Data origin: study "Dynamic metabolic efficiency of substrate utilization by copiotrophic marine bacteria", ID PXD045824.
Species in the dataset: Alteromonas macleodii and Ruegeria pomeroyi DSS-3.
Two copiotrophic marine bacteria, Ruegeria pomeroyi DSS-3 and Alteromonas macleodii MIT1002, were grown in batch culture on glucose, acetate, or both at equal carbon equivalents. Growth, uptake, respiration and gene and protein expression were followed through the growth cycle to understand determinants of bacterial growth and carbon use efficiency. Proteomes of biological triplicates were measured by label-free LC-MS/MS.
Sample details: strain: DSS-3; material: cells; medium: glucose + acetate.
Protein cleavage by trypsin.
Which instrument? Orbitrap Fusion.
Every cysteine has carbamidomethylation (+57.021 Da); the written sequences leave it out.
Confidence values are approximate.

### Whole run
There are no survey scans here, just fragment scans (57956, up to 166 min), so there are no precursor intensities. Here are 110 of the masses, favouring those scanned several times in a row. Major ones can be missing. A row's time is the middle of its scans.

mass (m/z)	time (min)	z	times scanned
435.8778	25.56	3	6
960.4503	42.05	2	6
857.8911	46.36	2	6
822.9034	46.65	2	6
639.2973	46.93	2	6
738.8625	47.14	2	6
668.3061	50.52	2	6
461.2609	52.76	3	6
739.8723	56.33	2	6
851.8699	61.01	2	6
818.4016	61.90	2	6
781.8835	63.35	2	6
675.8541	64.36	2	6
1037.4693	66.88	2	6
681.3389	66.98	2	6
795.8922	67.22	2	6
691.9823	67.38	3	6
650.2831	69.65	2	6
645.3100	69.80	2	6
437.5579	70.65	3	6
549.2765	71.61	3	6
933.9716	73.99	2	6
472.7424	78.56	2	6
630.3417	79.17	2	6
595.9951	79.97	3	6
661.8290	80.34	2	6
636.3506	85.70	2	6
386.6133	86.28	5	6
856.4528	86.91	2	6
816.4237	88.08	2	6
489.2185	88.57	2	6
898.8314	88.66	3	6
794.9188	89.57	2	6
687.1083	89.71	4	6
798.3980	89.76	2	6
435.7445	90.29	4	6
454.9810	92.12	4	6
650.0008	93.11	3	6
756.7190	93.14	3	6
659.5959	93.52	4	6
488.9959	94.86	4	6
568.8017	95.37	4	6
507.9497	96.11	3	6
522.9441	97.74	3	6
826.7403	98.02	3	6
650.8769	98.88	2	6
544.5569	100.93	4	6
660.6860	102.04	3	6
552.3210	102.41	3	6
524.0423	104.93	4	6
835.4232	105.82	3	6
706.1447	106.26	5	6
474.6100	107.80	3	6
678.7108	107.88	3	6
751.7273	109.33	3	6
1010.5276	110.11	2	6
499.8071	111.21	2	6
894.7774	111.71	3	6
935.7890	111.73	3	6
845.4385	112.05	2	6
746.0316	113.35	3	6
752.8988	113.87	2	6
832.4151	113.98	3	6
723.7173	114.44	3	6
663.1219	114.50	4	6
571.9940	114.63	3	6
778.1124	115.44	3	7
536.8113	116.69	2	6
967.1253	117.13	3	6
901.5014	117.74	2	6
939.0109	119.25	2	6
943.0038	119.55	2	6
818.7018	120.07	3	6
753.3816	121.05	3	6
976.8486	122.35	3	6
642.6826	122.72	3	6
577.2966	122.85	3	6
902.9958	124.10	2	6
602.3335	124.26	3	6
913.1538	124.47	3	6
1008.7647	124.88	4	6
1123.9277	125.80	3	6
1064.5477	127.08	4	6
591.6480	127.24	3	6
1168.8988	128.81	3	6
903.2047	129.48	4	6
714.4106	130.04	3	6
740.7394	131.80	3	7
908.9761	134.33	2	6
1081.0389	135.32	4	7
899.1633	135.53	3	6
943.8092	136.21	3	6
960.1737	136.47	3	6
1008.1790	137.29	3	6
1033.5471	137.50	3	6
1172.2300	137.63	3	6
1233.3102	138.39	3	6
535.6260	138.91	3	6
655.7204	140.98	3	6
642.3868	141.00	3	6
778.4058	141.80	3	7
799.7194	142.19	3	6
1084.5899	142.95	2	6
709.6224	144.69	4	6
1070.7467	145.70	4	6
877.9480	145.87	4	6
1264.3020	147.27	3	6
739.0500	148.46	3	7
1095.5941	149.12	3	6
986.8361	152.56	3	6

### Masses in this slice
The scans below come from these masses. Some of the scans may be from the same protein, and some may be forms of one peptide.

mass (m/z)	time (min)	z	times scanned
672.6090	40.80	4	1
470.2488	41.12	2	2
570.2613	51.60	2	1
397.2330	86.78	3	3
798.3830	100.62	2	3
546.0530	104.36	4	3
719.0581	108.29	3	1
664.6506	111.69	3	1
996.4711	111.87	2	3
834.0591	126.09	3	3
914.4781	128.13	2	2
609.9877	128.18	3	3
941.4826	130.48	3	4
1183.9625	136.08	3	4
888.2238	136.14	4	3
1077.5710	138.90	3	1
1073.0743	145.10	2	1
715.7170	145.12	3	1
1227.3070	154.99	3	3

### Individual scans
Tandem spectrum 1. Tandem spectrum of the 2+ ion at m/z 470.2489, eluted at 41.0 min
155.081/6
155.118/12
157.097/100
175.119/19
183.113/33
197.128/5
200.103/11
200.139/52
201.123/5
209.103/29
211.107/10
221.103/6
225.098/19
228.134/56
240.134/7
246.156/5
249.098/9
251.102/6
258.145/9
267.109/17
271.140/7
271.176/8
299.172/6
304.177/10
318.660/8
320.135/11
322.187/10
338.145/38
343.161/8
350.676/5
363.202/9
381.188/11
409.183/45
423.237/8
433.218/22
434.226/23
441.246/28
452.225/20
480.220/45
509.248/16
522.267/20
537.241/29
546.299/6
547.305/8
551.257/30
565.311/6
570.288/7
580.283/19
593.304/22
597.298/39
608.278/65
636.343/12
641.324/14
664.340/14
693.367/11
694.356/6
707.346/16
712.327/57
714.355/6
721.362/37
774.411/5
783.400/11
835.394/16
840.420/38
Putative IDs: {"VGAAAEHALT": "high"}
Protein: Amidase family protein (SPO3418, Q5LMZ4)
Peak labels: 441.246 is y4, 570.288 is y5 +E, 641.324 is y6 +A, 783.400 is y8 +AA, 840.420 is y9 +G, 157.097 is b2 +VG, 228.134 is b3 +A, 299.172 is b4 +A, 318.660 is b7^2 +AEH, 707.346 is b8 +A, 423.237 is y4-H2O, 694.356 is y7-H2O, 200.139 is a3, 271.176 is a4, 200.103 is int. GAA, 271.140 is int. GAAA, 320.135 is int. AEH-H2O, 322.187 is int. HAL, 338.145 is int. AEH, 343.161 is int. AAAE, 409.183 is int. AAEH

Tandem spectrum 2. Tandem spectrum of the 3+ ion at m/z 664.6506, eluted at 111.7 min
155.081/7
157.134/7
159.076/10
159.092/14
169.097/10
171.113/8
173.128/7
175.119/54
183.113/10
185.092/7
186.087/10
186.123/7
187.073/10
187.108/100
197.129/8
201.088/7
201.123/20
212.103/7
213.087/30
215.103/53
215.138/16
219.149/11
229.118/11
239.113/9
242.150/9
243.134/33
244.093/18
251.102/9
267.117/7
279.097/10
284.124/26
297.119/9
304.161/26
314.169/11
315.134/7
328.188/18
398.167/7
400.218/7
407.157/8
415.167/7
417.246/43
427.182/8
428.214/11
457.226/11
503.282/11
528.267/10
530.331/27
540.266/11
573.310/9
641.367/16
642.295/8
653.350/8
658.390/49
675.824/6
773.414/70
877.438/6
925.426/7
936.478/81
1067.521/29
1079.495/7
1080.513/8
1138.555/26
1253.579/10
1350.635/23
Putative IDs: {"DVIEANPDAMYDQILER": "high"}
Protein: Amidase family protein (SPO3418, Q5LMZ4)
Peak labels: 175.119 is y1 +R, 304.161 is y2 +E, 417.246 is y3 +L, 530.331 is y4 +I, 658.390 is y5 +Q, 773.414 is y6 +D, 936.478 is y7 +Y, 1067.521 is y8 +M, 1138.555 is y9 +A, 1253.579 is y10 +D, 1350.635 is y11 +P, 675.824 is y11^2, 215.103 is b2 +DV, 328.188 is b3 +I, 457.226 is b4 +E, 528.267 is b5 +A, 925.426 is b9, 400.218 is y3-NH3, 641.367 is y5-NH3, 187.108 is a2, 159.076 is int. DA-CO, 185.092 is int. PD-CO, 186.087 is int. AN, 187.073 is int. DA, 201.088 is int. EA, 212.103 is int. NP, 213.087 is int. PD, 215.138 is int. IE-CO, 242.150 is int. QI, 243.134 is int. IE, 244.093 is int. DQ, 251.102 is int. YD-CO, 279.097 is int. YD, 284.124 is int. PDA, 314.169 is int. IEA, 398.167 is int. ANPD, 407.157 is int. YDQ, 415.167 is int. PDAM, 428.214 is int. IEAN

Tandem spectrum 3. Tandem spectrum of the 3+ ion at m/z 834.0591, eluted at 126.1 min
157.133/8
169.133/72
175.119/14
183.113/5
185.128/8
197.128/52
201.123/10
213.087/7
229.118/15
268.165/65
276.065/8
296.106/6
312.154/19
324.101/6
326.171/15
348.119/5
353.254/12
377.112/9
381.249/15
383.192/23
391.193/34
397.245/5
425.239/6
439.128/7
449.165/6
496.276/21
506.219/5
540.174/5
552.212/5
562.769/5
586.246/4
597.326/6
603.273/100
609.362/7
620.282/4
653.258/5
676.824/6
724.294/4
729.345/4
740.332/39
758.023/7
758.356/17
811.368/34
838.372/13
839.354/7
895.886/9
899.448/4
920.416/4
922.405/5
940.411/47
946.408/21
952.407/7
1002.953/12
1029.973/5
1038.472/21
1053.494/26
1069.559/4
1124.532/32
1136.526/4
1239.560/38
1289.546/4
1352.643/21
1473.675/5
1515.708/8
Putative IDs: {"IDPVALTDCYLDAIEAHPDSER": "high"}
Protein: Amidase family protein (SPO3418, Q5LMZ4)
Peak labels: 175.119 is y1 +R, 391.193 is y3 +SE, 506.219 is y4 +D, 603.273 is y5 +P, 740.332 is y6 +H, 811.368 is y7 +A, 940.411 is y8 +E, 1053.494 is y9 +I, 1124.532 is y10 +A, 562.769 is y10^2, 1239.560 is y11 +D, 620.282 is y11^2, 1352.643 is y12 +L, 676.824 is y12^2, 1515.708 is y13 +Y, 758.356 is y13^2, 838.372 is y14^2 +C, 895.886 is y15^2 +D, 946.408 is y16^2 +T, 1002.953 is y17^2 +L, 1038.472 is y18^2 +A, 1136.526 is y20^2 +PV, 758.023 is y20^3, 229.118 is b2 +ID, 326.171 is b3 +P, 425.239 is b4 +V, 496.276 is b5 +A, 609.362 is b6 +L, 586.246 is y5-NH3, 922.405 is y8-H2O, 201.123 is a2, 397.245 is a4, 157.133 is int. AL-CO, 169.133 is int. PV-CO, 185.128 is int. AL, 197.128 is int. PV, 213.087 is int. DP, 268.165 is int. PVA, 276.065 is int. DC, 296.106 is int. CY-CO, 312.154 is int. DPV, 324.101 is int. CY, 377.112 is int. TDC, 381.249 is int. PVAL, 383.192 is int. DPVA, 439.128 is int. DCY, 540.174 is int. TDCY, 552.212 is int. DCYL, 597.326 is int. PVALTD

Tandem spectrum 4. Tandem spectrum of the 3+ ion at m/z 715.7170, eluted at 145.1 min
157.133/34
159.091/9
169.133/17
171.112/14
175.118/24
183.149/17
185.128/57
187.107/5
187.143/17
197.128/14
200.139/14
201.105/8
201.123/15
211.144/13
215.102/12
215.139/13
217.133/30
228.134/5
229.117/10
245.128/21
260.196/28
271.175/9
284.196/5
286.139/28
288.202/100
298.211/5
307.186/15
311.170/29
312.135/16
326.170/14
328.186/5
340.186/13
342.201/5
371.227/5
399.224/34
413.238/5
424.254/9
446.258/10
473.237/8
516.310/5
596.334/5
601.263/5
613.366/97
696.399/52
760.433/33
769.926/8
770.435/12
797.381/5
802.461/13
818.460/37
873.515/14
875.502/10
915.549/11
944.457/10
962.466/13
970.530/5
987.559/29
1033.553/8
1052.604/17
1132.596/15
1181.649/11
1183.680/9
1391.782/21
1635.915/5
Putative IDs: {"VGDPMTITFPVNLFPLDLR": "high"}
Protein: Oxidoreductase NAD-binding domain/2Fe-2S iron-sulfur cluster binding domain protein (SPO1581, Q5LT33)
Peak labels: 175.118 is y1 +R, 288.202 is y2 +L, 516.310 is y4 +LD, 613.366 is y5 +P, 307.186 is y5^2, 760.433 is y6 +F, 873.515 is y7 +L, 987.559 is y8 +N, 1183.680 is y10 +PV, 601.263 is b6, 962.466 is b9 +ITF, 271.175 is y2-NH3, 596.334 is y5-NH3, 970.530 is y8-NH3, 797.381 is b8-H2O, 944.457 is b9-H2O, 311.170 is int. PVN, 326.170 is int. PLD, 342.201 is int. LDL, 424.254 is int. PVNL, 473.237 is int. FPLD
Looks chimeric with: LAVDIPFPIEHLGSLVADLK/3 at m/z 716.41, with 185.128 is b2, 260.196 is y2, 284.196 is b3, 399.224 is b4, 446.258 is y4, 802.461 is y8, 915.549 is y9, 1052.604 is y10, 1181.649 is y11, 1391.782 is y13, 1635.915 is y15

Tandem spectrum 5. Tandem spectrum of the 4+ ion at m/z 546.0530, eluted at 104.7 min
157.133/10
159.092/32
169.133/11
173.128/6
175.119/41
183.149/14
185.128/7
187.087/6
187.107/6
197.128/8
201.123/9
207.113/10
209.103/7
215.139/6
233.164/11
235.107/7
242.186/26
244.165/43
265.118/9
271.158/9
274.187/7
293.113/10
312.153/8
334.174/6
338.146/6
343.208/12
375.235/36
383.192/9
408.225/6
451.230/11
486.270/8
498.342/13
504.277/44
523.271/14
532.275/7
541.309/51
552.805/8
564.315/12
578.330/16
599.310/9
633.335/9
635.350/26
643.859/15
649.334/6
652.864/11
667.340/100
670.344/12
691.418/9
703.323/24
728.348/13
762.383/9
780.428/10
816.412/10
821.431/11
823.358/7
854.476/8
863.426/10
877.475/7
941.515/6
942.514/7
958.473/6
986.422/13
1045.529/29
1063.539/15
Putative IDs: {"LKPVDAIHETLSPIYETVR": "high"}
Protein: Uroporphyrinogen decarboxylase (hemE, Q5LMB5)
Peak labels: 175.119 is y1 +R, 274.187 is y2 +V, 375.235 is y3 +T, 504.277 is y4 +E, 667.340 is y5 +Y, 334.174 is y5^2, 780.428 is y6 +I, 877.475 is y7 +P, 242.186 is b2 +LK, 552.805 is b10^2, 652.864 is b12^2 +LS, 486.270 is y4-H2O, 649.334 is y5-H2O, 643.859 is b12-H2O^2, 312.153 is int. PVD, 383.192 is int. PVDA, 451.230 is int. AIHE, 633.335 is int. PVDAIH

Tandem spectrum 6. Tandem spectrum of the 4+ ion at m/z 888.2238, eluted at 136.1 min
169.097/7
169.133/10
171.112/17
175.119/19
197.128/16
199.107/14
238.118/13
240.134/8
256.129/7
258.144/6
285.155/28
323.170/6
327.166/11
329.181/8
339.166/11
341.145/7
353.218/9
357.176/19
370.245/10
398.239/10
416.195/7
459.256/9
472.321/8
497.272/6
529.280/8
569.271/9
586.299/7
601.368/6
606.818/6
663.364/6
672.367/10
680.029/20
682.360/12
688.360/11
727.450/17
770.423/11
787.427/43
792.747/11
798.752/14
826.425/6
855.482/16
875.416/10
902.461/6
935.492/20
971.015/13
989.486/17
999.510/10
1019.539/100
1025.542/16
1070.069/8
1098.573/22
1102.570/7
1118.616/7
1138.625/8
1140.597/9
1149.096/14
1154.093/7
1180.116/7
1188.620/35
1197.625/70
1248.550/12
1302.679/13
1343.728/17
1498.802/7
Putative IDs: {"IGNLMGLSGLSLPTGTPACGLTLLGRPDGEEALLR": "high"}
Protein: Amidase family protein (SPO3418, Q5LMZ4)
Peak labels: 175.119 is y1 +R, 472.321 is y4 +ALL, 601.368 is y5 +E, 787.427 is y7 +GE, 902.461 is y8 +D, 999.510 is y9 +P, 606.818 is y11^2 +GR, 663.364 is y12^2 +L, 770.423 is y14^2 +TL, 855.482 is y16^2 +GL, 935.492 is y17^2 +C, 971.015 is y18^2 +A, 1019.539 is y19^2 +P, 680.029 is y19^3, 1070.069 is y20^2 +T, 1098.573 is y21^2 +G, 1149.096 is y22^2 +T, 1197.625 is y23^2 +P, 798.752 is y23^3, 171.112 is b2 +IG, 285.155 is b3 +N, 398.239 is b4 +L, 529.280 is b5 +M, 586.299 is b6 +G, 1140.597 is y22-NH3^2, 1188.620 is y23-H2O^2, 569.271 is b6-NH3, 682.360 is b7-NH3, 1025.542 is b11-H2O, 1138.625 is b12-H2O, 370.245 is a4, 169.097 is int. PA, 199.107 is int. PT, 238.118 is int. PTG-H2O, 240.134 is int. GLS-H2O, 256.129 is int. PTG, 258.144 is int. GLS, 327.166 is int. GTPA, 357.176 is int. PTGT, 416.195 is int. GNLM

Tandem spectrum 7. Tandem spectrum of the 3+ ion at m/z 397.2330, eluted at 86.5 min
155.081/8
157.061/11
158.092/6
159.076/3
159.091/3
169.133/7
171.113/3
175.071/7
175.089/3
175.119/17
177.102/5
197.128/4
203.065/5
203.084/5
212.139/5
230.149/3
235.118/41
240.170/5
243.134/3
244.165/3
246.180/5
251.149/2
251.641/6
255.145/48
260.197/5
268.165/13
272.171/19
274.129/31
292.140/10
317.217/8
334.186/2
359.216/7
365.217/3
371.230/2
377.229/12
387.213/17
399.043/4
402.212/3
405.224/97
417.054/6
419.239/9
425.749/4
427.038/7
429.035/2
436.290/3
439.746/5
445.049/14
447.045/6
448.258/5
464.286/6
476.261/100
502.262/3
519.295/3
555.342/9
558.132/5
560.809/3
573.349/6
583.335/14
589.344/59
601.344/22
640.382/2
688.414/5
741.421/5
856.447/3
Putative IDs: {"HPGIPVIGFPR": "high"}
Protein: Uroporphyrinogen decarboxylase (hemE, Q5LMB5)
Peak labels: 175.119 is y1 +R, 272.171 is y2 +P, 419.239 is y3 +F, 476.261 is y4 +G, 589.344 is y5 +I, 688.414 is y6 +V, 235.118 is b2 +HP, 292.140 is b3 +G, 405.224 is b4 +I, 251.641 is b5^2 +P, 601.344 is b6 +V, 158.092 is y1-NH3, 255.145 is y2-NH3, 402.212 is y3-NH3, 274.129 is b3-H2O, 387.213 is b4-H2O, 583.335 is b6-H2O, 377.229 is a4, 573.349 is a6, 155.081 is int. PG, 169.133 is int. PV-CO, 171.113 is int. GI, 197.128 is int. PV, 268.165 is int. PGI, 365.217 is int. PGIP, 464.286 is int. PGIPV

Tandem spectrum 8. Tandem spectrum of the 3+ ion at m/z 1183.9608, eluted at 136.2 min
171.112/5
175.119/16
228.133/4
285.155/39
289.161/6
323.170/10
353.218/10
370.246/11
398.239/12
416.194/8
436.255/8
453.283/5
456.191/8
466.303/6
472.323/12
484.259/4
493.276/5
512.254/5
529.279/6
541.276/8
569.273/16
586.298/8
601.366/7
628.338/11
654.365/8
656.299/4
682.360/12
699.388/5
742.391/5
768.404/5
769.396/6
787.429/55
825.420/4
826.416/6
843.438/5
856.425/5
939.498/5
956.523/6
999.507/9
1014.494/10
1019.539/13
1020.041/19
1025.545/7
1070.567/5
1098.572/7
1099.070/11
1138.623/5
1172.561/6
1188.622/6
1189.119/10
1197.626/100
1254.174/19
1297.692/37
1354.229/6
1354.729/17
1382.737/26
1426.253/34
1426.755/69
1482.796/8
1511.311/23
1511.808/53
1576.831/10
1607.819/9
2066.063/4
The same neutral mass as scan 6, at another charge and at about the same time. The peaks in common include scan 6's y1, y4, y5, y7, y9, y19^2, y21^2 and y23^2.
Putative IDs: {"IGNLMGLSGLSLPTGTPACGLTLLGRPDGEEALLR": "high"}
Protein: Amidase family protein (SPO3418, Q5LMZ4)
Peak labels: 175.119 is y1 +R, 472.323 is y4 +ALL, 601.366 is y5 +E, 787.429 is y7 +GE, 999.507 is y9 +PD, 1019.539 is y19^2, 1098.572 is y21^2 +GT, 1197.626 is y23^2 +PT, 1254.174 is y24^2 +L, 1297.692 is y25^2 +S, 1354.229 is y26^2 +L, 1382.737 is y27^2 +G, 1426.253 is y28^2 +S, 1482.796 is y29^2 +L, 1511.311 is y30^2 +G, 1576.831 is y31^2 +M, 171.112 is b2 +IG, 285.155 is b3 +N, 398.239 is b4 +L, 529.279 is b5 +M, 586.298 is b6 +G, 699.388 is b7 +L, 843.438 is b9 +SG, 956.523 is b10 +L, 1354.729 is b14, 1188.622 is y23-H2O^2, 1189.119 is y23-NH3^2, 512.254 is b5-NH3, 569.273 is b6-NH3, 682.360 is b7-NH3, 768.404 is b8-H2O, 769.396 is b8-NH3, 825.420 is b9-H2O, 826.416 is b9-NH3, 939.498 is b10-NH3, 1025.545 is b11-H2O, 1138.623 is b12-H2O, 370.246 is a4, 228.133 is int. NL, 416.194 is int. GNLM, 1020.041 is y19^2+i, 1099.070 is y21^2+i, 1426.755 is y28^2+i, 1511.808 is y30^2+i
Looks chimeric with: WTLNALVSAEEMGITSANIDEMSAGTNNPEINR/3 at m/z 1183.55, with 289.161 is y2, 628.338 is y5, 856.425 is y7, 1014.494 is y9, 1172.561 is y11

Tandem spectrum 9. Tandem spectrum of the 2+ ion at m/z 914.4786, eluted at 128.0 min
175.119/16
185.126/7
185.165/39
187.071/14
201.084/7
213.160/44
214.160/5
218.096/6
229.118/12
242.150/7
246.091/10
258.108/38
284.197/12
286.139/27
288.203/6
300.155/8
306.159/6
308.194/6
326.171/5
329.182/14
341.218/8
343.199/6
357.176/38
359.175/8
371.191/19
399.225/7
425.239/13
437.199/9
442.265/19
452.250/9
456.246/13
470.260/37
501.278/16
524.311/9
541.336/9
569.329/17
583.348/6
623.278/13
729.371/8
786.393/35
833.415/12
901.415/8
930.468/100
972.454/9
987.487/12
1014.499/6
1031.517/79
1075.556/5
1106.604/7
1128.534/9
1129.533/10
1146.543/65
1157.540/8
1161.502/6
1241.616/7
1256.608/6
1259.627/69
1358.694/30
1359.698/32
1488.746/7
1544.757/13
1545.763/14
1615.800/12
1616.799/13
Putative IDs: {"VLAGEVLDTPPIWMMR": "high"}
Protein: Uroporphyrinogen decarboxylase (hemE, Q5LMB5)
Peak labels: 175.119 is y1 +R, 306.159 is y2 +M, 437.199 is y3 +M, 623.278 is y4 +W, 833.415 is y6 +PI, 930.468 is y7 +P, 1031.517 is y8 +T, 1146.543 is y9 +D, 1259.627 is y10 +L, 1358.694 is y11 +V, 1544.757 is y13 +GE, 1615.800 is y14 +A, 213.160 is b2 +VL, 284.197 is b3 +A, 341.218 is b4 +G, 470.260 is b5 +E, 569.329 is b6 +V, 1128.534 is y9-H2O, 1241.616 is y10-H2O, 452.250 is b5-H2O, 185.165 is a2, 442.265 is a5, 541.336 is a6, 187.071 is int. GE, 229.118 is int. EV, 242.150 is int. LAG, 258.108 is int. AGE, 286.139 is int. GEV, 308.194 is int. PPI, 357.176 is int. AGEV, 371.191 is int. LAGE, 399.225 is int. GEVL, 1129.533 is y9-H2O+i, 1359.698 is y11+i, 1545.763 is y13+i, 1616.799 is y14+i
Looks chimeric with: NMITGAAQMDGAILVVNAADGPMPQTR/3 at m/z 914.78, with 246.091 is b2, 359.175 is b3, 501.278 is y4, 729.371 is y6, 786.393 is y7, 901.415 is y8, 972.454 is y9, 1157.540 is y11, 1161.502 is b12, 1256.608 is y12

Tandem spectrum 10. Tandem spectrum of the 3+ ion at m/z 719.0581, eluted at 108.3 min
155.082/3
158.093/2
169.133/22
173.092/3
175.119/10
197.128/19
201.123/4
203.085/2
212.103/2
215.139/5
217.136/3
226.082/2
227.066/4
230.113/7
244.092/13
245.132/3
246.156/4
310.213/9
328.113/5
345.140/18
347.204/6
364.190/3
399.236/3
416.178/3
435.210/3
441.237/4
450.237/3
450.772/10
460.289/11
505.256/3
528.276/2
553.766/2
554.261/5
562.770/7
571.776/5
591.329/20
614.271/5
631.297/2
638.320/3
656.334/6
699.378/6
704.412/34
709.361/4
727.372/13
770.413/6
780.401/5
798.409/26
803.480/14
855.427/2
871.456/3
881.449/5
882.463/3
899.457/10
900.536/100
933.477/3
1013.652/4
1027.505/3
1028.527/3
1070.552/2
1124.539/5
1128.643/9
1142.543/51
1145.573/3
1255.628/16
Putative IDs: {"ELREQAATQDLPVLMLTAR": "high"}
Protein: Response regulator (SPO1023, Q5LUN0)
Peak labels: 175.119 is y1 +R, 246.156 is y2 +A, 347.204 is y3 +T, 460.289 is y4 +L, 591.329 is y5 +M, 704.412 is y6 +L, 803.480 is y7 +V, 900.536 is y8 +P, 450.772 is y8^2, 1128.643 is y10 +DL, 399.236 is b3 +ELR, 528.276 is b4 +E, 656.334 is b5 +Q, 727.372 is b6 +A, 364.190 is b6^2, 798.409 is b7 +A, 899.457 is b8 +T, 450.237 is b8^2, 1142.543 is b10 +QD, 571.776 is b10^2, 1255.628 is b11 +L, 158.093 is y1-NH3, 638.320 is b5-H2O, 709.361 is b6-H2O, 780.401 is b7-H2O, 881.449 is b8-H2O, 505.256 is b9-H2O^2, 1124.539 is b10-H2O, 562.770 is b10-H2O^2, 215.139 is a2, 699.378 is a6, 770.413 is a7, 155.082 is int. AT-H2O, 169.133 is int. PV-CO, 173.092 is int. AT, 197.128 is int. PV, 212.103 is int. TQ-H2O, 217.136 is int. LM-CO, 230.113 is int. TQ, 244.092 is int. QD, 245.132 is int. LM, 310.213 is int. LPV, 345.140 is int. TQD, 416.178 is int. ATQD

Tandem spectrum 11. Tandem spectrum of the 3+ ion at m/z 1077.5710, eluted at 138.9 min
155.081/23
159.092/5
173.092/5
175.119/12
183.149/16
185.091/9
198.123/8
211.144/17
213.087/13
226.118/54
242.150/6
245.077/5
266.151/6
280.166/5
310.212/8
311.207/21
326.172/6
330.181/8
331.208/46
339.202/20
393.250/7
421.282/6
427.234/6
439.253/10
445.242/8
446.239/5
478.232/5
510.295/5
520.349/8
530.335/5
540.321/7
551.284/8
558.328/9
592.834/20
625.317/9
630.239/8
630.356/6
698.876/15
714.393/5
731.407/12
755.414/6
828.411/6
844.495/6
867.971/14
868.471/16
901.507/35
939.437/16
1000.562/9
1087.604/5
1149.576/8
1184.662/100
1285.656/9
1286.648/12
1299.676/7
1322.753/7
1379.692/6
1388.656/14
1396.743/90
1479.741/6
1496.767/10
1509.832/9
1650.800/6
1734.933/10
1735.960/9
Putative IDs: {"FSLPLPLVEADEGQPGALPDPSVGITALDGVR": "high"}
Protein: histidine kinase (SPO2361, Q5LQX2)
Peak labels: 175.119 is y1 +R, 331.208 is y3 +GV, 446.239 is y4 +D, 280.166 is y5^2 +L, 630.356 is y6 +A, 731.407 is y7 +T, 844.495 is y8 +I, 901.507 is y9 +G, 1000.562 is y10 +V, 1087.604 is y11 +S, 1184.662 is y12 +P, 592.834 is y12^2, 1299.676 is y13 +D, 1396.743 is y14 +P, 698.876 is y14^2, 1509.832 is y15 +L, 755.414 is y15^2, 1734.933 is y18 +PGA, 867.971 is y18^2, 445.242 is b4, 558.328 is b5 +L, 1496.767 is b14, 1379.692 is y14-NH3, 330.181 is b3-H2O, 427.234 is b4-H2O, 540.321 is b5-H2O, 1479.741 is b14-NH3, 530.335 is a5, 155.081 is int. PG, 173.092 is int. TA, 183.149 is int. LP-CO, 185.091 is int. PS, 198.123 is int. QP-CO, 211.144 is int. LP, 213.087 is int. PD, 226.118 is int. QP, 242.150 is int. GAL, 245.077 is int. DE, 310.212 is int. PLV, 326.172 is int. LPD, 339.202 is int. PGAL, 421.282 is int. LPLP, 439.253 is int. PLVE, 510.295 is int. PLVEA, 520.349 is int. PLPLV, 551.284 is int. PGALPD, 625.317 is int. PLVEAD, 868.471 is y18^2+i

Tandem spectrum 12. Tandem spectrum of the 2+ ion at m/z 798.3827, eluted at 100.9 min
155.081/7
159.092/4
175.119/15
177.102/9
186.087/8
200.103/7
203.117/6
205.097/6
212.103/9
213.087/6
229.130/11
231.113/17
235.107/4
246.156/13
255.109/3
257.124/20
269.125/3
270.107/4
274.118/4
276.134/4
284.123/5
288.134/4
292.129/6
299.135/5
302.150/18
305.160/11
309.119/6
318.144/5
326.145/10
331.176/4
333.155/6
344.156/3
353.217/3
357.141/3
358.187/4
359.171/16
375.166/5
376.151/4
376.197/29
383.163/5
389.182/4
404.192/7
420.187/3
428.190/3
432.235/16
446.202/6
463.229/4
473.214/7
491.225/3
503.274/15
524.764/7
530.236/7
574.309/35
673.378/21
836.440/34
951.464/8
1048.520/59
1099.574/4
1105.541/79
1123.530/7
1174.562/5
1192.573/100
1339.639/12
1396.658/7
Putative IDs: {"AGAGFSGPDYVAAWAR": "high"}
Protein: Amidase family protein (SPO3418, Q5LMZ4)
Peak labels: 175.119 is y1 +R, 246.156 is y2 +A, 432.235 is y3 +W, 503.274 is y4 +A, 574.309 is y5 +A, 673.378 is y6 +V, 836.440 is y7 +Y, 951.464 is y8 +D, 1048.520 is y9 +P, 524.764 is y9^2, 1105.541 is y10 +G, 1192.573 is y11 +S, 1339.639 is y12 +F, 1396.658 is y13 +G, 200.103 is b3 +AGA, 257.124 is b4 +G, 404.192 is b5 +F, 491.225 is b6 +S, 229.130 is y2-NH3, 1174.562 is y11-H2O, 473.214 is b6-H2O, 530.236 is b7-H2O, 376.197 is a5, 463.229 is a6, 155.081 is int. GP, 177.102 is int. GF-CO, 186.087 is int. GAG, 205.097 is int. GF, 213.087 is int. PD, 235.107 is int. FS, 270.107 is int. GPD, 274.118 is int. GFS-H2O, 276.134 is int. AGF, 292.129 is int. GFS, 333.155 is int. GAGF, 357.141 is int. SGPD, 376.151 is int. PDY, 389.182 is int. FSGP, 159.092 is W immonium

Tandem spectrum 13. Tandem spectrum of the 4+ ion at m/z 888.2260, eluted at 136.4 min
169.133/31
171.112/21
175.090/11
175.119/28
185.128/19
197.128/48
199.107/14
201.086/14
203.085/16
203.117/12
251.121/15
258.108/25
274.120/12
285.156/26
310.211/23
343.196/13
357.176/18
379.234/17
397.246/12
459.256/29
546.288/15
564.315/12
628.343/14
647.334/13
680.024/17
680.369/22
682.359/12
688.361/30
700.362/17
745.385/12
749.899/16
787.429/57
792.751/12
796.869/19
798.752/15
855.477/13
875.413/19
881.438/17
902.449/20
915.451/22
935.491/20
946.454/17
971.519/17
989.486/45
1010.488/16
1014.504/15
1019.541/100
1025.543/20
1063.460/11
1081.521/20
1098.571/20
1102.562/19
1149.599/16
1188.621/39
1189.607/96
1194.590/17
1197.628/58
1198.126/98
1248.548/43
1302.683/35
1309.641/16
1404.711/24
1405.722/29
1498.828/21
The same precursor as scan 6 and at about the same time. Shared peaks include that scan's y8, y16^2, y17^2, y19^2, y19^3, y21^2, y23^2 and y23^3.
Putative IDs: {"IGNLMGLSGLSLPTGTPACGLTLLGRPDGEEALLR": "fairly high"}
Protein: Amidase family protein (SPO3418, Q5LMZ4)
Peak labels: 175.119 is y1 +R, 787.429 is y7, 902.449 is y8 +D, 855.477 is y16^2, 935.491 is y17^2 +C, 1019.541 is y19^2 +PA, 680.024 is y19^3, 1098.571 is y21^2 +GT, 1197.628 is y23^2 +PT, 798.752 is y23^3, 171.112 is b2 +IG, 285.156 is b3 +N, 1188.621 is y23-H2O^2, 682.359 is b7-NH3, 1025.543 is b11-H2O, 357.176 is int. PTGT, 1198.126 is y23^2+i

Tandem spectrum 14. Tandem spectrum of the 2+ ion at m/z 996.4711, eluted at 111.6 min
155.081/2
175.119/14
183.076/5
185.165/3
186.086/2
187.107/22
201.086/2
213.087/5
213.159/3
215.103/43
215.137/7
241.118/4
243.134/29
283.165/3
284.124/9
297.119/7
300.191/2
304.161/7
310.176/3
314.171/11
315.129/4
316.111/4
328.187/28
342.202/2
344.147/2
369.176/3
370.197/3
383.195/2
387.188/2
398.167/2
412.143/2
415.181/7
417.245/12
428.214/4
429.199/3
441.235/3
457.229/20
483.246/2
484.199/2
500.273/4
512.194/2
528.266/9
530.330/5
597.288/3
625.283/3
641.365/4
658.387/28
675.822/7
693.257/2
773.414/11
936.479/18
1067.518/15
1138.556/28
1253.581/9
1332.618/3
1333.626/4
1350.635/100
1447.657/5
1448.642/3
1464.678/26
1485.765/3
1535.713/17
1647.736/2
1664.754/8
Same neutral mass as scan 2, at another charge and at about the same time. The peaks in common include scan 2's y5, y6, y7, y8, y9, y10, y11 and y11^2.
Putative IDs: {"DVIEANPDAMYDQILER": "high"}
Protein: Amidase family protein (SPO3418, Q5LMZ4)
Peak labels: 175.119 is y1 +R, 304.161 is y2 +E, 417.245 is y3 +L, 530.330 is y4 +I, 658.387 is y5 +Q, 773.414 is y6 +D, 936.479 is y7 +Y, 1067.518 is y8 +M, 1138.556 is y9 +A, 1253.581 is y10 +D, 1350.635 is y11 +P, 675.822 is y11^2, 1464.678 is y12 +N, 1535.713 is y13 +A, 1664.754 is y14 +E, 215.103 is b2 +DV, 328.187 is b3 +I, 457.229 is b4 +E, 528.266 is b5 +A, 641.365 is y5-NH3, 1332.618 is y11-H2O, 1447.657 is y12-NH3, 1647.736 is y14-NH3, 310.176 is b3-H2O, 625.283 is b6-NH3, 187.107 is a2, 300.191 is a3, 500.273 is a5, 183.076 is int. EA-H2O, 185.165 is int. VI-CO, 186.086 is int. AN, 201.086 is int. EA, 213.087 is int. PD, 213.159 is int. VI, 243.134 is int. IE, 284.124 is int. PDA, 297.119 is int. EAN-H2O, 314.171 is int. IEA, 315.129 is int. EAN, 342.202 is int. VIE, 398.167 is int. ANPD, 428.214 is int. IEAN, 693.257 is int. PDAMYD, 1333.626 is y11-H2O+i

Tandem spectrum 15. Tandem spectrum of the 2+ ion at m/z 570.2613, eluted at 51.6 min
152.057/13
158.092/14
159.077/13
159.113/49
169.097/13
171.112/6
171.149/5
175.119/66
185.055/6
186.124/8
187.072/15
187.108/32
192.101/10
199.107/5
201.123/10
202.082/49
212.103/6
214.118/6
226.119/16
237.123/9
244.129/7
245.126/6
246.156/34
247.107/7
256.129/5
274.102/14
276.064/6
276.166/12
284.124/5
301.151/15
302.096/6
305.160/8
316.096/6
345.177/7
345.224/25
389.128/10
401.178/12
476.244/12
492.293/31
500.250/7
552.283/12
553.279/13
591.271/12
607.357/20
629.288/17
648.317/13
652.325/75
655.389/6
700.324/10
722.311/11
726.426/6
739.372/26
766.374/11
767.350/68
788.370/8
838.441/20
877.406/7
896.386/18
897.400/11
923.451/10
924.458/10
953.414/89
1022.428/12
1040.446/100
Putative IDs: {"VSGEDCFVAR": "high"}
Protein: Transcriptional regulator, AsnC family (SPO0119, Q5LWR4)
Peak labels: 175.119 is y1 +R, 246.156 is y2 +A, 345.224 is y3 +V, 492.293 is y4 +F, 652.325 is y5 +C, 767.350 is y6 +D, 896.386 is y7 +E, 953.414 is y8 +G, 1040.446 is y9 +S, 187.108 is b2 +VS, 244.129 is b3 +G, 158.092 is y1-NH3, 1022.428 is y9-H2O, 169.097 is b2-H2O, 226.119 is b3-H2O, 159.113 is a2, 159.077 is int. GE-CO, 171.112 is int. VA, 187.072 is int. GE, 274.102 is int. SGE, 276.064 is int. DC, 302.096 is int. GED, 389.128 is int. SGED

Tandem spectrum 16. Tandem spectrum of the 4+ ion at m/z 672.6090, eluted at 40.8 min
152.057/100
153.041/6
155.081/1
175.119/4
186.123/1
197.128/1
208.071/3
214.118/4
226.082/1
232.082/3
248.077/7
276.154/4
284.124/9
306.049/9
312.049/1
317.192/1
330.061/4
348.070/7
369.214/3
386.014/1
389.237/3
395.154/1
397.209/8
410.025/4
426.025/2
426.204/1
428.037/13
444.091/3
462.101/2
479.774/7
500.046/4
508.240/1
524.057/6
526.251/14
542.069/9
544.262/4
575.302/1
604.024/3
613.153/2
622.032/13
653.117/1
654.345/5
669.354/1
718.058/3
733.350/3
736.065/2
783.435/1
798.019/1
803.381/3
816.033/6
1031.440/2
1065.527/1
Putative IDs: none found

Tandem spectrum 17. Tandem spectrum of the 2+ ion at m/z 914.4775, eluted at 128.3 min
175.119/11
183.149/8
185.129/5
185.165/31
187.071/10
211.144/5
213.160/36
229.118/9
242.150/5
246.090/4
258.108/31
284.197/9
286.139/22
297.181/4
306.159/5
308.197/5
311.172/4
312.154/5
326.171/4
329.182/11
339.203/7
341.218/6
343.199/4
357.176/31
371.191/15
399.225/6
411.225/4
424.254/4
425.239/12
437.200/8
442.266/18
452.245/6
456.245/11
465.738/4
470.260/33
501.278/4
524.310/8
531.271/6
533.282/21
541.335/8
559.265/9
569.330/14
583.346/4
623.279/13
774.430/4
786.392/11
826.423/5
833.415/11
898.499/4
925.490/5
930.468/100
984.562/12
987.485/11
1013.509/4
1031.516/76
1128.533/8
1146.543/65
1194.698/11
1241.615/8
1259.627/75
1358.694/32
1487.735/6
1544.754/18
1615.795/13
The same precursor as scan 9 and at about the same time. Shared peaks include scan 9's y6, y7, y8, y9, y10, y11, y13 and y14.
Putative IDs: {"VLAGEVLDTPPIWMMR": "high"}
Protein: Uroporphyrinogen decarboxylase (hemE, Q5LMB5)
Peak labels: 175.119 is y1 +R, 306.159 is y2 +M, 437.200 is y3 +M, 623.279 is y4 +W, 833.415 is y6 +PI, 930.468 is y7 +P, 1031.516 is y8 +T, 1146.543 is y9 +D, 1259.627 is y10 +L, 1358.694 is y11 +V, 1487.735 is y12 +E, 1544.754 is y13 +G, 1615.795 is y14 +A, 213.160 is b2 +VL, 284.197 is b3 +A, 341.218 is b4 +G, 470.260 is b5 +E, 569.330 is b6 +V, 1013.509 is y8-H2O, 1128.533 is y9-H2O, 1241.615 is y10-H2O, 452.245 is b5-H2O, 185.165 is a2, 442.266 is a5, 541.335 is a6, 183.149 is int. PI-CO, 185.129 is int. LA, 187.071 is int. GE, 211.144 is int. PI, 229.118 is int. EV, 242.150 is int. LAG, 258.108 is int. AGE, 286.139 is int. GEV, 308.197 is int. PPI, 357.176 is int. AGEV, 371.191 is int. LAGE, 399.225 is int. GEVL
Looks chimeric with: RDGMVPGIVFGGDNEPLPIQIPFNR/3 at m/z 913.47, with 533.282 is y4, 559.265 is b5, 774.430 is y6, 826.423 is b8, 925.490 is b9, 984.562 is y8, 1194.698 is y10

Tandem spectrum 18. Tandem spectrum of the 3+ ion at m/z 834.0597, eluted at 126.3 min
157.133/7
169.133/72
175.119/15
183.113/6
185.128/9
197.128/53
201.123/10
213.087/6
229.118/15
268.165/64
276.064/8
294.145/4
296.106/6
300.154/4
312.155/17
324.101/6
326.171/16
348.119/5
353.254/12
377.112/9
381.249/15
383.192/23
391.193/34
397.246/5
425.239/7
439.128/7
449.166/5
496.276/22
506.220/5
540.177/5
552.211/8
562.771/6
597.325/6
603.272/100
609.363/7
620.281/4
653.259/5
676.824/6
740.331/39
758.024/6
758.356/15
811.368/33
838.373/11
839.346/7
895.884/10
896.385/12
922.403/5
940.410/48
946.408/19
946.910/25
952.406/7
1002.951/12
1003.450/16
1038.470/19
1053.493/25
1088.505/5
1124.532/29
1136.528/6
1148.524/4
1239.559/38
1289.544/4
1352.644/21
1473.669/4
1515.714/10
Same precursor as scan 3 and at about the same time. Recurring here: scan 3's y13^2, y14^2, y15^2, y16^2, y17^2, y18^2, y20^2 and y20^3.
Putative IDs: {"IDPVALTDCYLDAIEAHPDSER": "high"}
Protein: Amidase family protein (SPO3418, Q5LMZ4)
Peak labels: 175.119 is y1 +R, 391.193 is y3 +SE, 506.220 is y4 +D, 603.272 is y5 +P, 740.331 is y6 +H, 811.368 is y7 +A, 940.410 is y8 +E, 1053.493 is y9 +I, 1124.532 is y10 +A, 562.771 is y10^2, 1239.559 is y11 +D, 620.281 is y11^2, 1352.644 is y12 +L, 676.824 is y12^2, 1515.714 is y13 +Y, 758.356 is y13^2, 838.373 is y14^2 +C, 895.884 is y15^2 +D, 946.408 is y16^2 +T, 1002.951 is y17^2 +L, 1038.470 is y18^2 +A, 1136.528 is y20^2 +PV, 758.024 is y20^3, 229.118 is b2 +ID, 326.171 is b3 +P, 425.239 is b4 +V, 496.276 is b5 +A, 609.363 is b6 +L, 1148.524 is b10, 922.403 is y8-H2O, 201.123 is a2, 397.246 is a4, 157.133 is int. AL-CO, 169.133 is int. PV-CO, 185.128 is int. AL, 197.128 is int. PV, 213.087 is int. DP, 268.165 is int. PVA, 276.064 is int. DC, 296.106 is int. CY-CO, 300.154 is int. LDA, 312.155 is int. DPV, 324.101 is int. CY, 377.112 is int. TDC, 381.249 is int. PVAL, 383.192 is int. DPVA, 439.128 is int. DCY, 540.177 is int. TDCY, 552.211 is int. DCYL, 597.325 is int. PVALTD, 896.385 is y15^2+i, 946.910 is y16^2+i, 1003.450 is y17^2+i

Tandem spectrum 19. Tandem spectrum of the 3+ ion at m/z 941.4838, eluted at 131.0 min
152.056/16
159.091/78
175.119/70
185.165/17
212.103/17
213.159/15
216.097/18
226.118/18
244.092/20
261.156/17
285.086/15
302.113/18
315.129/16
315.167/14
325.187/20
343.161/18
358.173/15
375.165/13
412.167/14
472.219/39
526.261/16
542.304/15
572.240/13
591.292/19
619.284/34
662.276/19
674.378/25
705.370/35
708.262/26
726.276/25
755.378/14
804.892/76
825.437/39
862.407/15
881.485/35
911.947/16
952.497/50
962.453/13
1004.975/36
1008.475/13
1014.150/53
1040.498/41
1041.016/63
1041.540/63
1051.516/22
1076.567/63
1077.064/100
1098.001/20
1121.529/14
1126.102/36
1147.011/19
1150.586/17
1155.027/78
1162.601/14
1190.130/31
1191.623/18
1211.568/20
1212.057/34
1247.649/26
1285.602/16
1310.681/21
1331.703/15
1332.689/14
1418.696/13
Putative IDs: {"AAWDGAVAGFDAVLMPTAPILPPDRDR": "fairly high"}
Protein: Amidase family protein (SPO3418, Q5LMZ4)
Peak labels: 175.119 is y1 +R, 755.378 is y6, 674.378 is y12^2, 881.485 is y16^2, 1076.567 is y20^2, 1126.102 is y21^2 +V, 1190.130 is y23^2 +GA, 1247.649 is y24^2 +D, 572.240 is b6, 244.092 is int. DGA, 343.161 is int. DGAV, 159.091 is W immonium, 1077.064 is y20^2+i

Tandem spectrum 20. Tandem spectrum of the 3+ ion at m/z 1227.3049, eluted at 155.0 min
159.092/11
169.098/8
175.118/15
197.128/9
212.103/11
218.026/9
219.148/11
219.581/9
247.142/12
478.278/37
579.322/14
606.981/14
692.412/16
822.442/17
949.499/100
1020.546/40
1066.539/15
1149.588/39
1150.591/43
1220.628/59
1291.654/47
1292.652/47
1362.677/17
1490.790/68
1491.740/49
Putative IDs: no confident match

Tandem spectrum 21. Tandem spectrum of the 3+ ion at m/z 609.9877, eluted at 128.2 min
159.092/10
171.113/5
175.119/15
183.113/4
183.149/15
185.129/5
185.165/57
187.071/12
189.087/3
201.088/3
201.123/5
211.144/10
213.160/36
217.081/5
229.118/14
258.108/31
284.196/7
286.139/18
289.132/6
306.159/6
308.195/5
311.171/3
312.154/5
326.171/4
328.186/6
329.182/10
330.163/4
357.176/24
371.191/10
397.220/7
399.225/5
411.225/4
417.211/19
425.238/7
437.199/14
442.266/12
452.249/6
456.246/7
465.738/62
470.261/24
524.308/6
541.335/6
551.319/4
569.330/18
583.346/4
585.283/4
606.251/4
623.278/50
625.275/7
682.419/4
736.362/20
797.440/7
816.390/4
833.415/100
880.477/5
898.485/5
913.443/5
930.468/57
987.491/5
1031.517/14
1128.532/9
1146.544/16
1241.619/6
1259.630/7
The same neutral mass as scan 17, at another charge and at about the same time. Recurring here: scan 17's y2, y3, y4, y6, y7, y8, y9 and y10.
Putative IDs: {"VLAGEVLDTPPIWMMR": "high"}
Protein: Uroporphyrinogen decarboxylase (hemE, Q5LMB5)
Peak labels: 175.119 is y1 +R, 306.159 is y2 +M, 437.199 is y3 +M, 623.278 is y4 +W, 736.362 is y5 +I, 833.415 is y6 +P, 417.211 is y6^2, 930.468 is y7 +P, 465.738 is y7^2, 1031.517 is y8 +T, 1146.544 is y9 +D, 1259.630 is y10 +L, 213.160 is b2 +VL, 284.196 is b3 +A, 470.261 is b5 +GE, 569.330 is b6 +V, 682.419 is b7 +L, 797.440 is b8 +D, 898.485 is b9 +T, 289.132 is y2-NH3, 606.251 is y4-NH3, 816.390 is y6-NH3, 913.443 is y7-NH3, 1128.532 is y9-H2O, 1241.619 is y10-H2O, 452.249 is b5-H2O, 551.319 is b6-H2O, 880.477 is b9-H2O, 185.165 is a2, 442.266 is a5, 541.335 is a6, 183.149 is int. PI-CO, 185.129 is int. LA, 187.071 is int. GE, 189.087 is int. DT-CO, 201.123 is int. EV-CO, 211.144 is int. PI, 217.081 is int. DT, 229.118 is int. EV, 258.108 is int. AGE, 286.139 is int. GEV, 308.195 is int. PPI, 312.154 is int. LDT-H2O, 328.186 is int. VLD, 330.163 is int. LDT, 357.176 is int. AGEV, 371.191 is int. LAGE, 397.220 is int. PIW, 399.225 is int. GEVL, 159.092 is W immonium

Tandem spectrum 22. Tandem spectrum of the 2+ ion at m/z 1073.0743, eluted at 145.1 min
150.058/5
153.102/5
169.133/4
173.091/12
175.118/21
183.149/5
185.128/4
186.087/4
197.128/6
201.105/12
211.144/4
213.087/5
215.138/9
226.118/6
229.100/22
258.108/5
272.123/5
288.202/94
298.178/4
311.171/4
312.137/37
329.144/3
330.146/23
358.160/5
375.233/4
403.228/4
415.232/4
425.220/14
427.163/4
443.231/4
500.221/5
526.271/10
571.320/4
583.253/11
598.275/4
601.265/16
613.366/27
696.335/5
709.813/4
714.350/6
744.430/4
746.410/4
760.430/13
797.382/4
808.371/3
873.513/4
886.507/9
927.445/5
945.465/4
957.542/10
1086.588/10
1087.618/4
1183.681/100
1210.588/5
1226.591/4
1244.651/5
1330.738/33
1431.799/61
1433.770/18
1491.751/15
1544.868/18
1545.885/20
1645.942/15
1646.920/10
The same neutral mass as scan 4, in a different charge state and at about the same time. Shared peaks include scan 4's b6, y1, y2, y5, y6, y7 and y10.
Putative IDs: {"VGDPMTITFPVNLFPLDLR": "high"}
Protein: Oxidoreductase NAD-binding domain/2Fe-2S iron-sulfur cluster binding domain protein (SPO1581, Q5LT33)
Peak labels: 175.118 is y1 +R, 288.202 is y2 +L, 403.228 is y3 +D, 613.366 is y5 +PL, 760.430 is y6 +F, 873.513 is y7 +L, 1183.681 is y10 +PVN, 1330.738 is y11 +F, 1431.799 is y12 +T, 1544.868 is y13 +I, 1645.942 is y14 +T, 272.123 is b3 +VGD, 500.221 is b5 +PM, 601.265 is b6 +T, 714.350 is b7 +I, 583.253 is b6-H2O, 696.335 is b7-H2O, 797.382 is b8-H2O, 169.133 is int. PV-CO, 183.149 is int. PL-CO, 197.128 is int. PV, 201.105 is int. PM-CO, 211.144 is int. PL, 213.087 is int. DP, 215.138 is int. TI, 229.100 is int. PM, 311.171 is int. PVN, 312.137 is int. PMT-H2O, 330.146 is int. PMT, 443.231 is int. PMTI, 571.320 is int. PVNLF

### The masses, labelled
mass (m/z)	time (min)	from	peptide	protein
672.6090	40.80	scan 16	unlabelled	-
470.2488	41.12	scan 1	VGAAAEHALT	Amidase family protein (Q5LMZ4)
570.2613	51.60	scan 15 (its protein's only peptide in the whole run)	VSGEDCFVAR	Transcriptional regulator, AsnC family (Q5LWR4) (rests on one peptide)
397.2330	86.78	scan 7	HPGIPVIGFPR	hemE
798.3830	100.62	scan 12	AGAGFSGPDYVAAWAR	Amidase family protein (Q5LMZ4)
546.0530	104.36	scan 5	LKPVDAIHETLSPIYETVR	hemE
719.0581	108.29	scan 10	ELREQAATQDLPVLMLTAR	Response regulator (Q5LUN0)
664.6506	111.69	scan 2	DVIEANPDAMYDQILER	Amidase family protein (Q5LMZ4)
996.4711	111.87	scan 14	DVIEANPDAMYDQILER	Amidase family protein (Q5LMZ4)
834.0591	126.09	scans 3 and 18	IDPVALTDCYLDAIEAHPDSER	Amidase family protein (Q5LMZ4)
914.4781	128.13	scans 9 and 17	VLAGEVLDTPPIWMMR	hemE
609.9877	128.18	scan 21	VLAGEVLDTPPIWMMR	hemE
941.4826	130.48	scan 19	AAWDGAVAGFDAVLMPTAPILPPDRDR	Amidase family protein (Q5LMZ4)
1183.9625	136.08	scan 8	IGNLMGLSGLSLPTGTPACGLTLLGRPDGEEALLR	Amidase family protein (Q5LMZ4)
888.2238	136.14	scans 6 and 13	IGNLMGLSGLSLPTGTPACGLTLLGRPDGEEALLR	Amidase family protein (Q5LMZ4)
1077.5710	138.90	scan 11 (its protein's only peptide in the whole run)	FSLPLPLVEADEGQPGALPDPSVGITALDGVR	histidine kinase (Q5LQX2) (rests on one peptide)
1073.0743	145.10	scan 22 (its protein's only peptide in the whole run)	VGDPMTITFPVNLFPLDLR	Oxidoreductase NAD-binding domain/2Fe-2S iron-sulfur cluster binding domain protein (Q5LT33) (rests on one peptide)
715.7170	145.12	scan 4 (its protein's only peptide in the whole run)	VGDPMTITFPVNLFPLDLR	Oxidoreductase NAD-binding domain/2Fe-2S iron-sulfur cluster binding domain protein (Q5LT33) (rests on one peptide)
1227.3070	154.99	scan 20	unlabelled	-

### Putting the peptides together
- Scans 1, 2, 3, 6, 8, 12, 13, 14, 18 and 19: 6 peptides of Amidase family protein (SPO3418, Q5LMZ4). These scans cover residues 21-42, 311-327, 330-345, 351-377 and 398-442 of its 442 residues.
- Scans 5, 7, 9, 17 and 21: 3 peptides of Uroporphyrinogen decarboxylase (hemE, Q5LMB5). These scans cover residues 10-25, 109-127 and 236-246 of its 344 residues.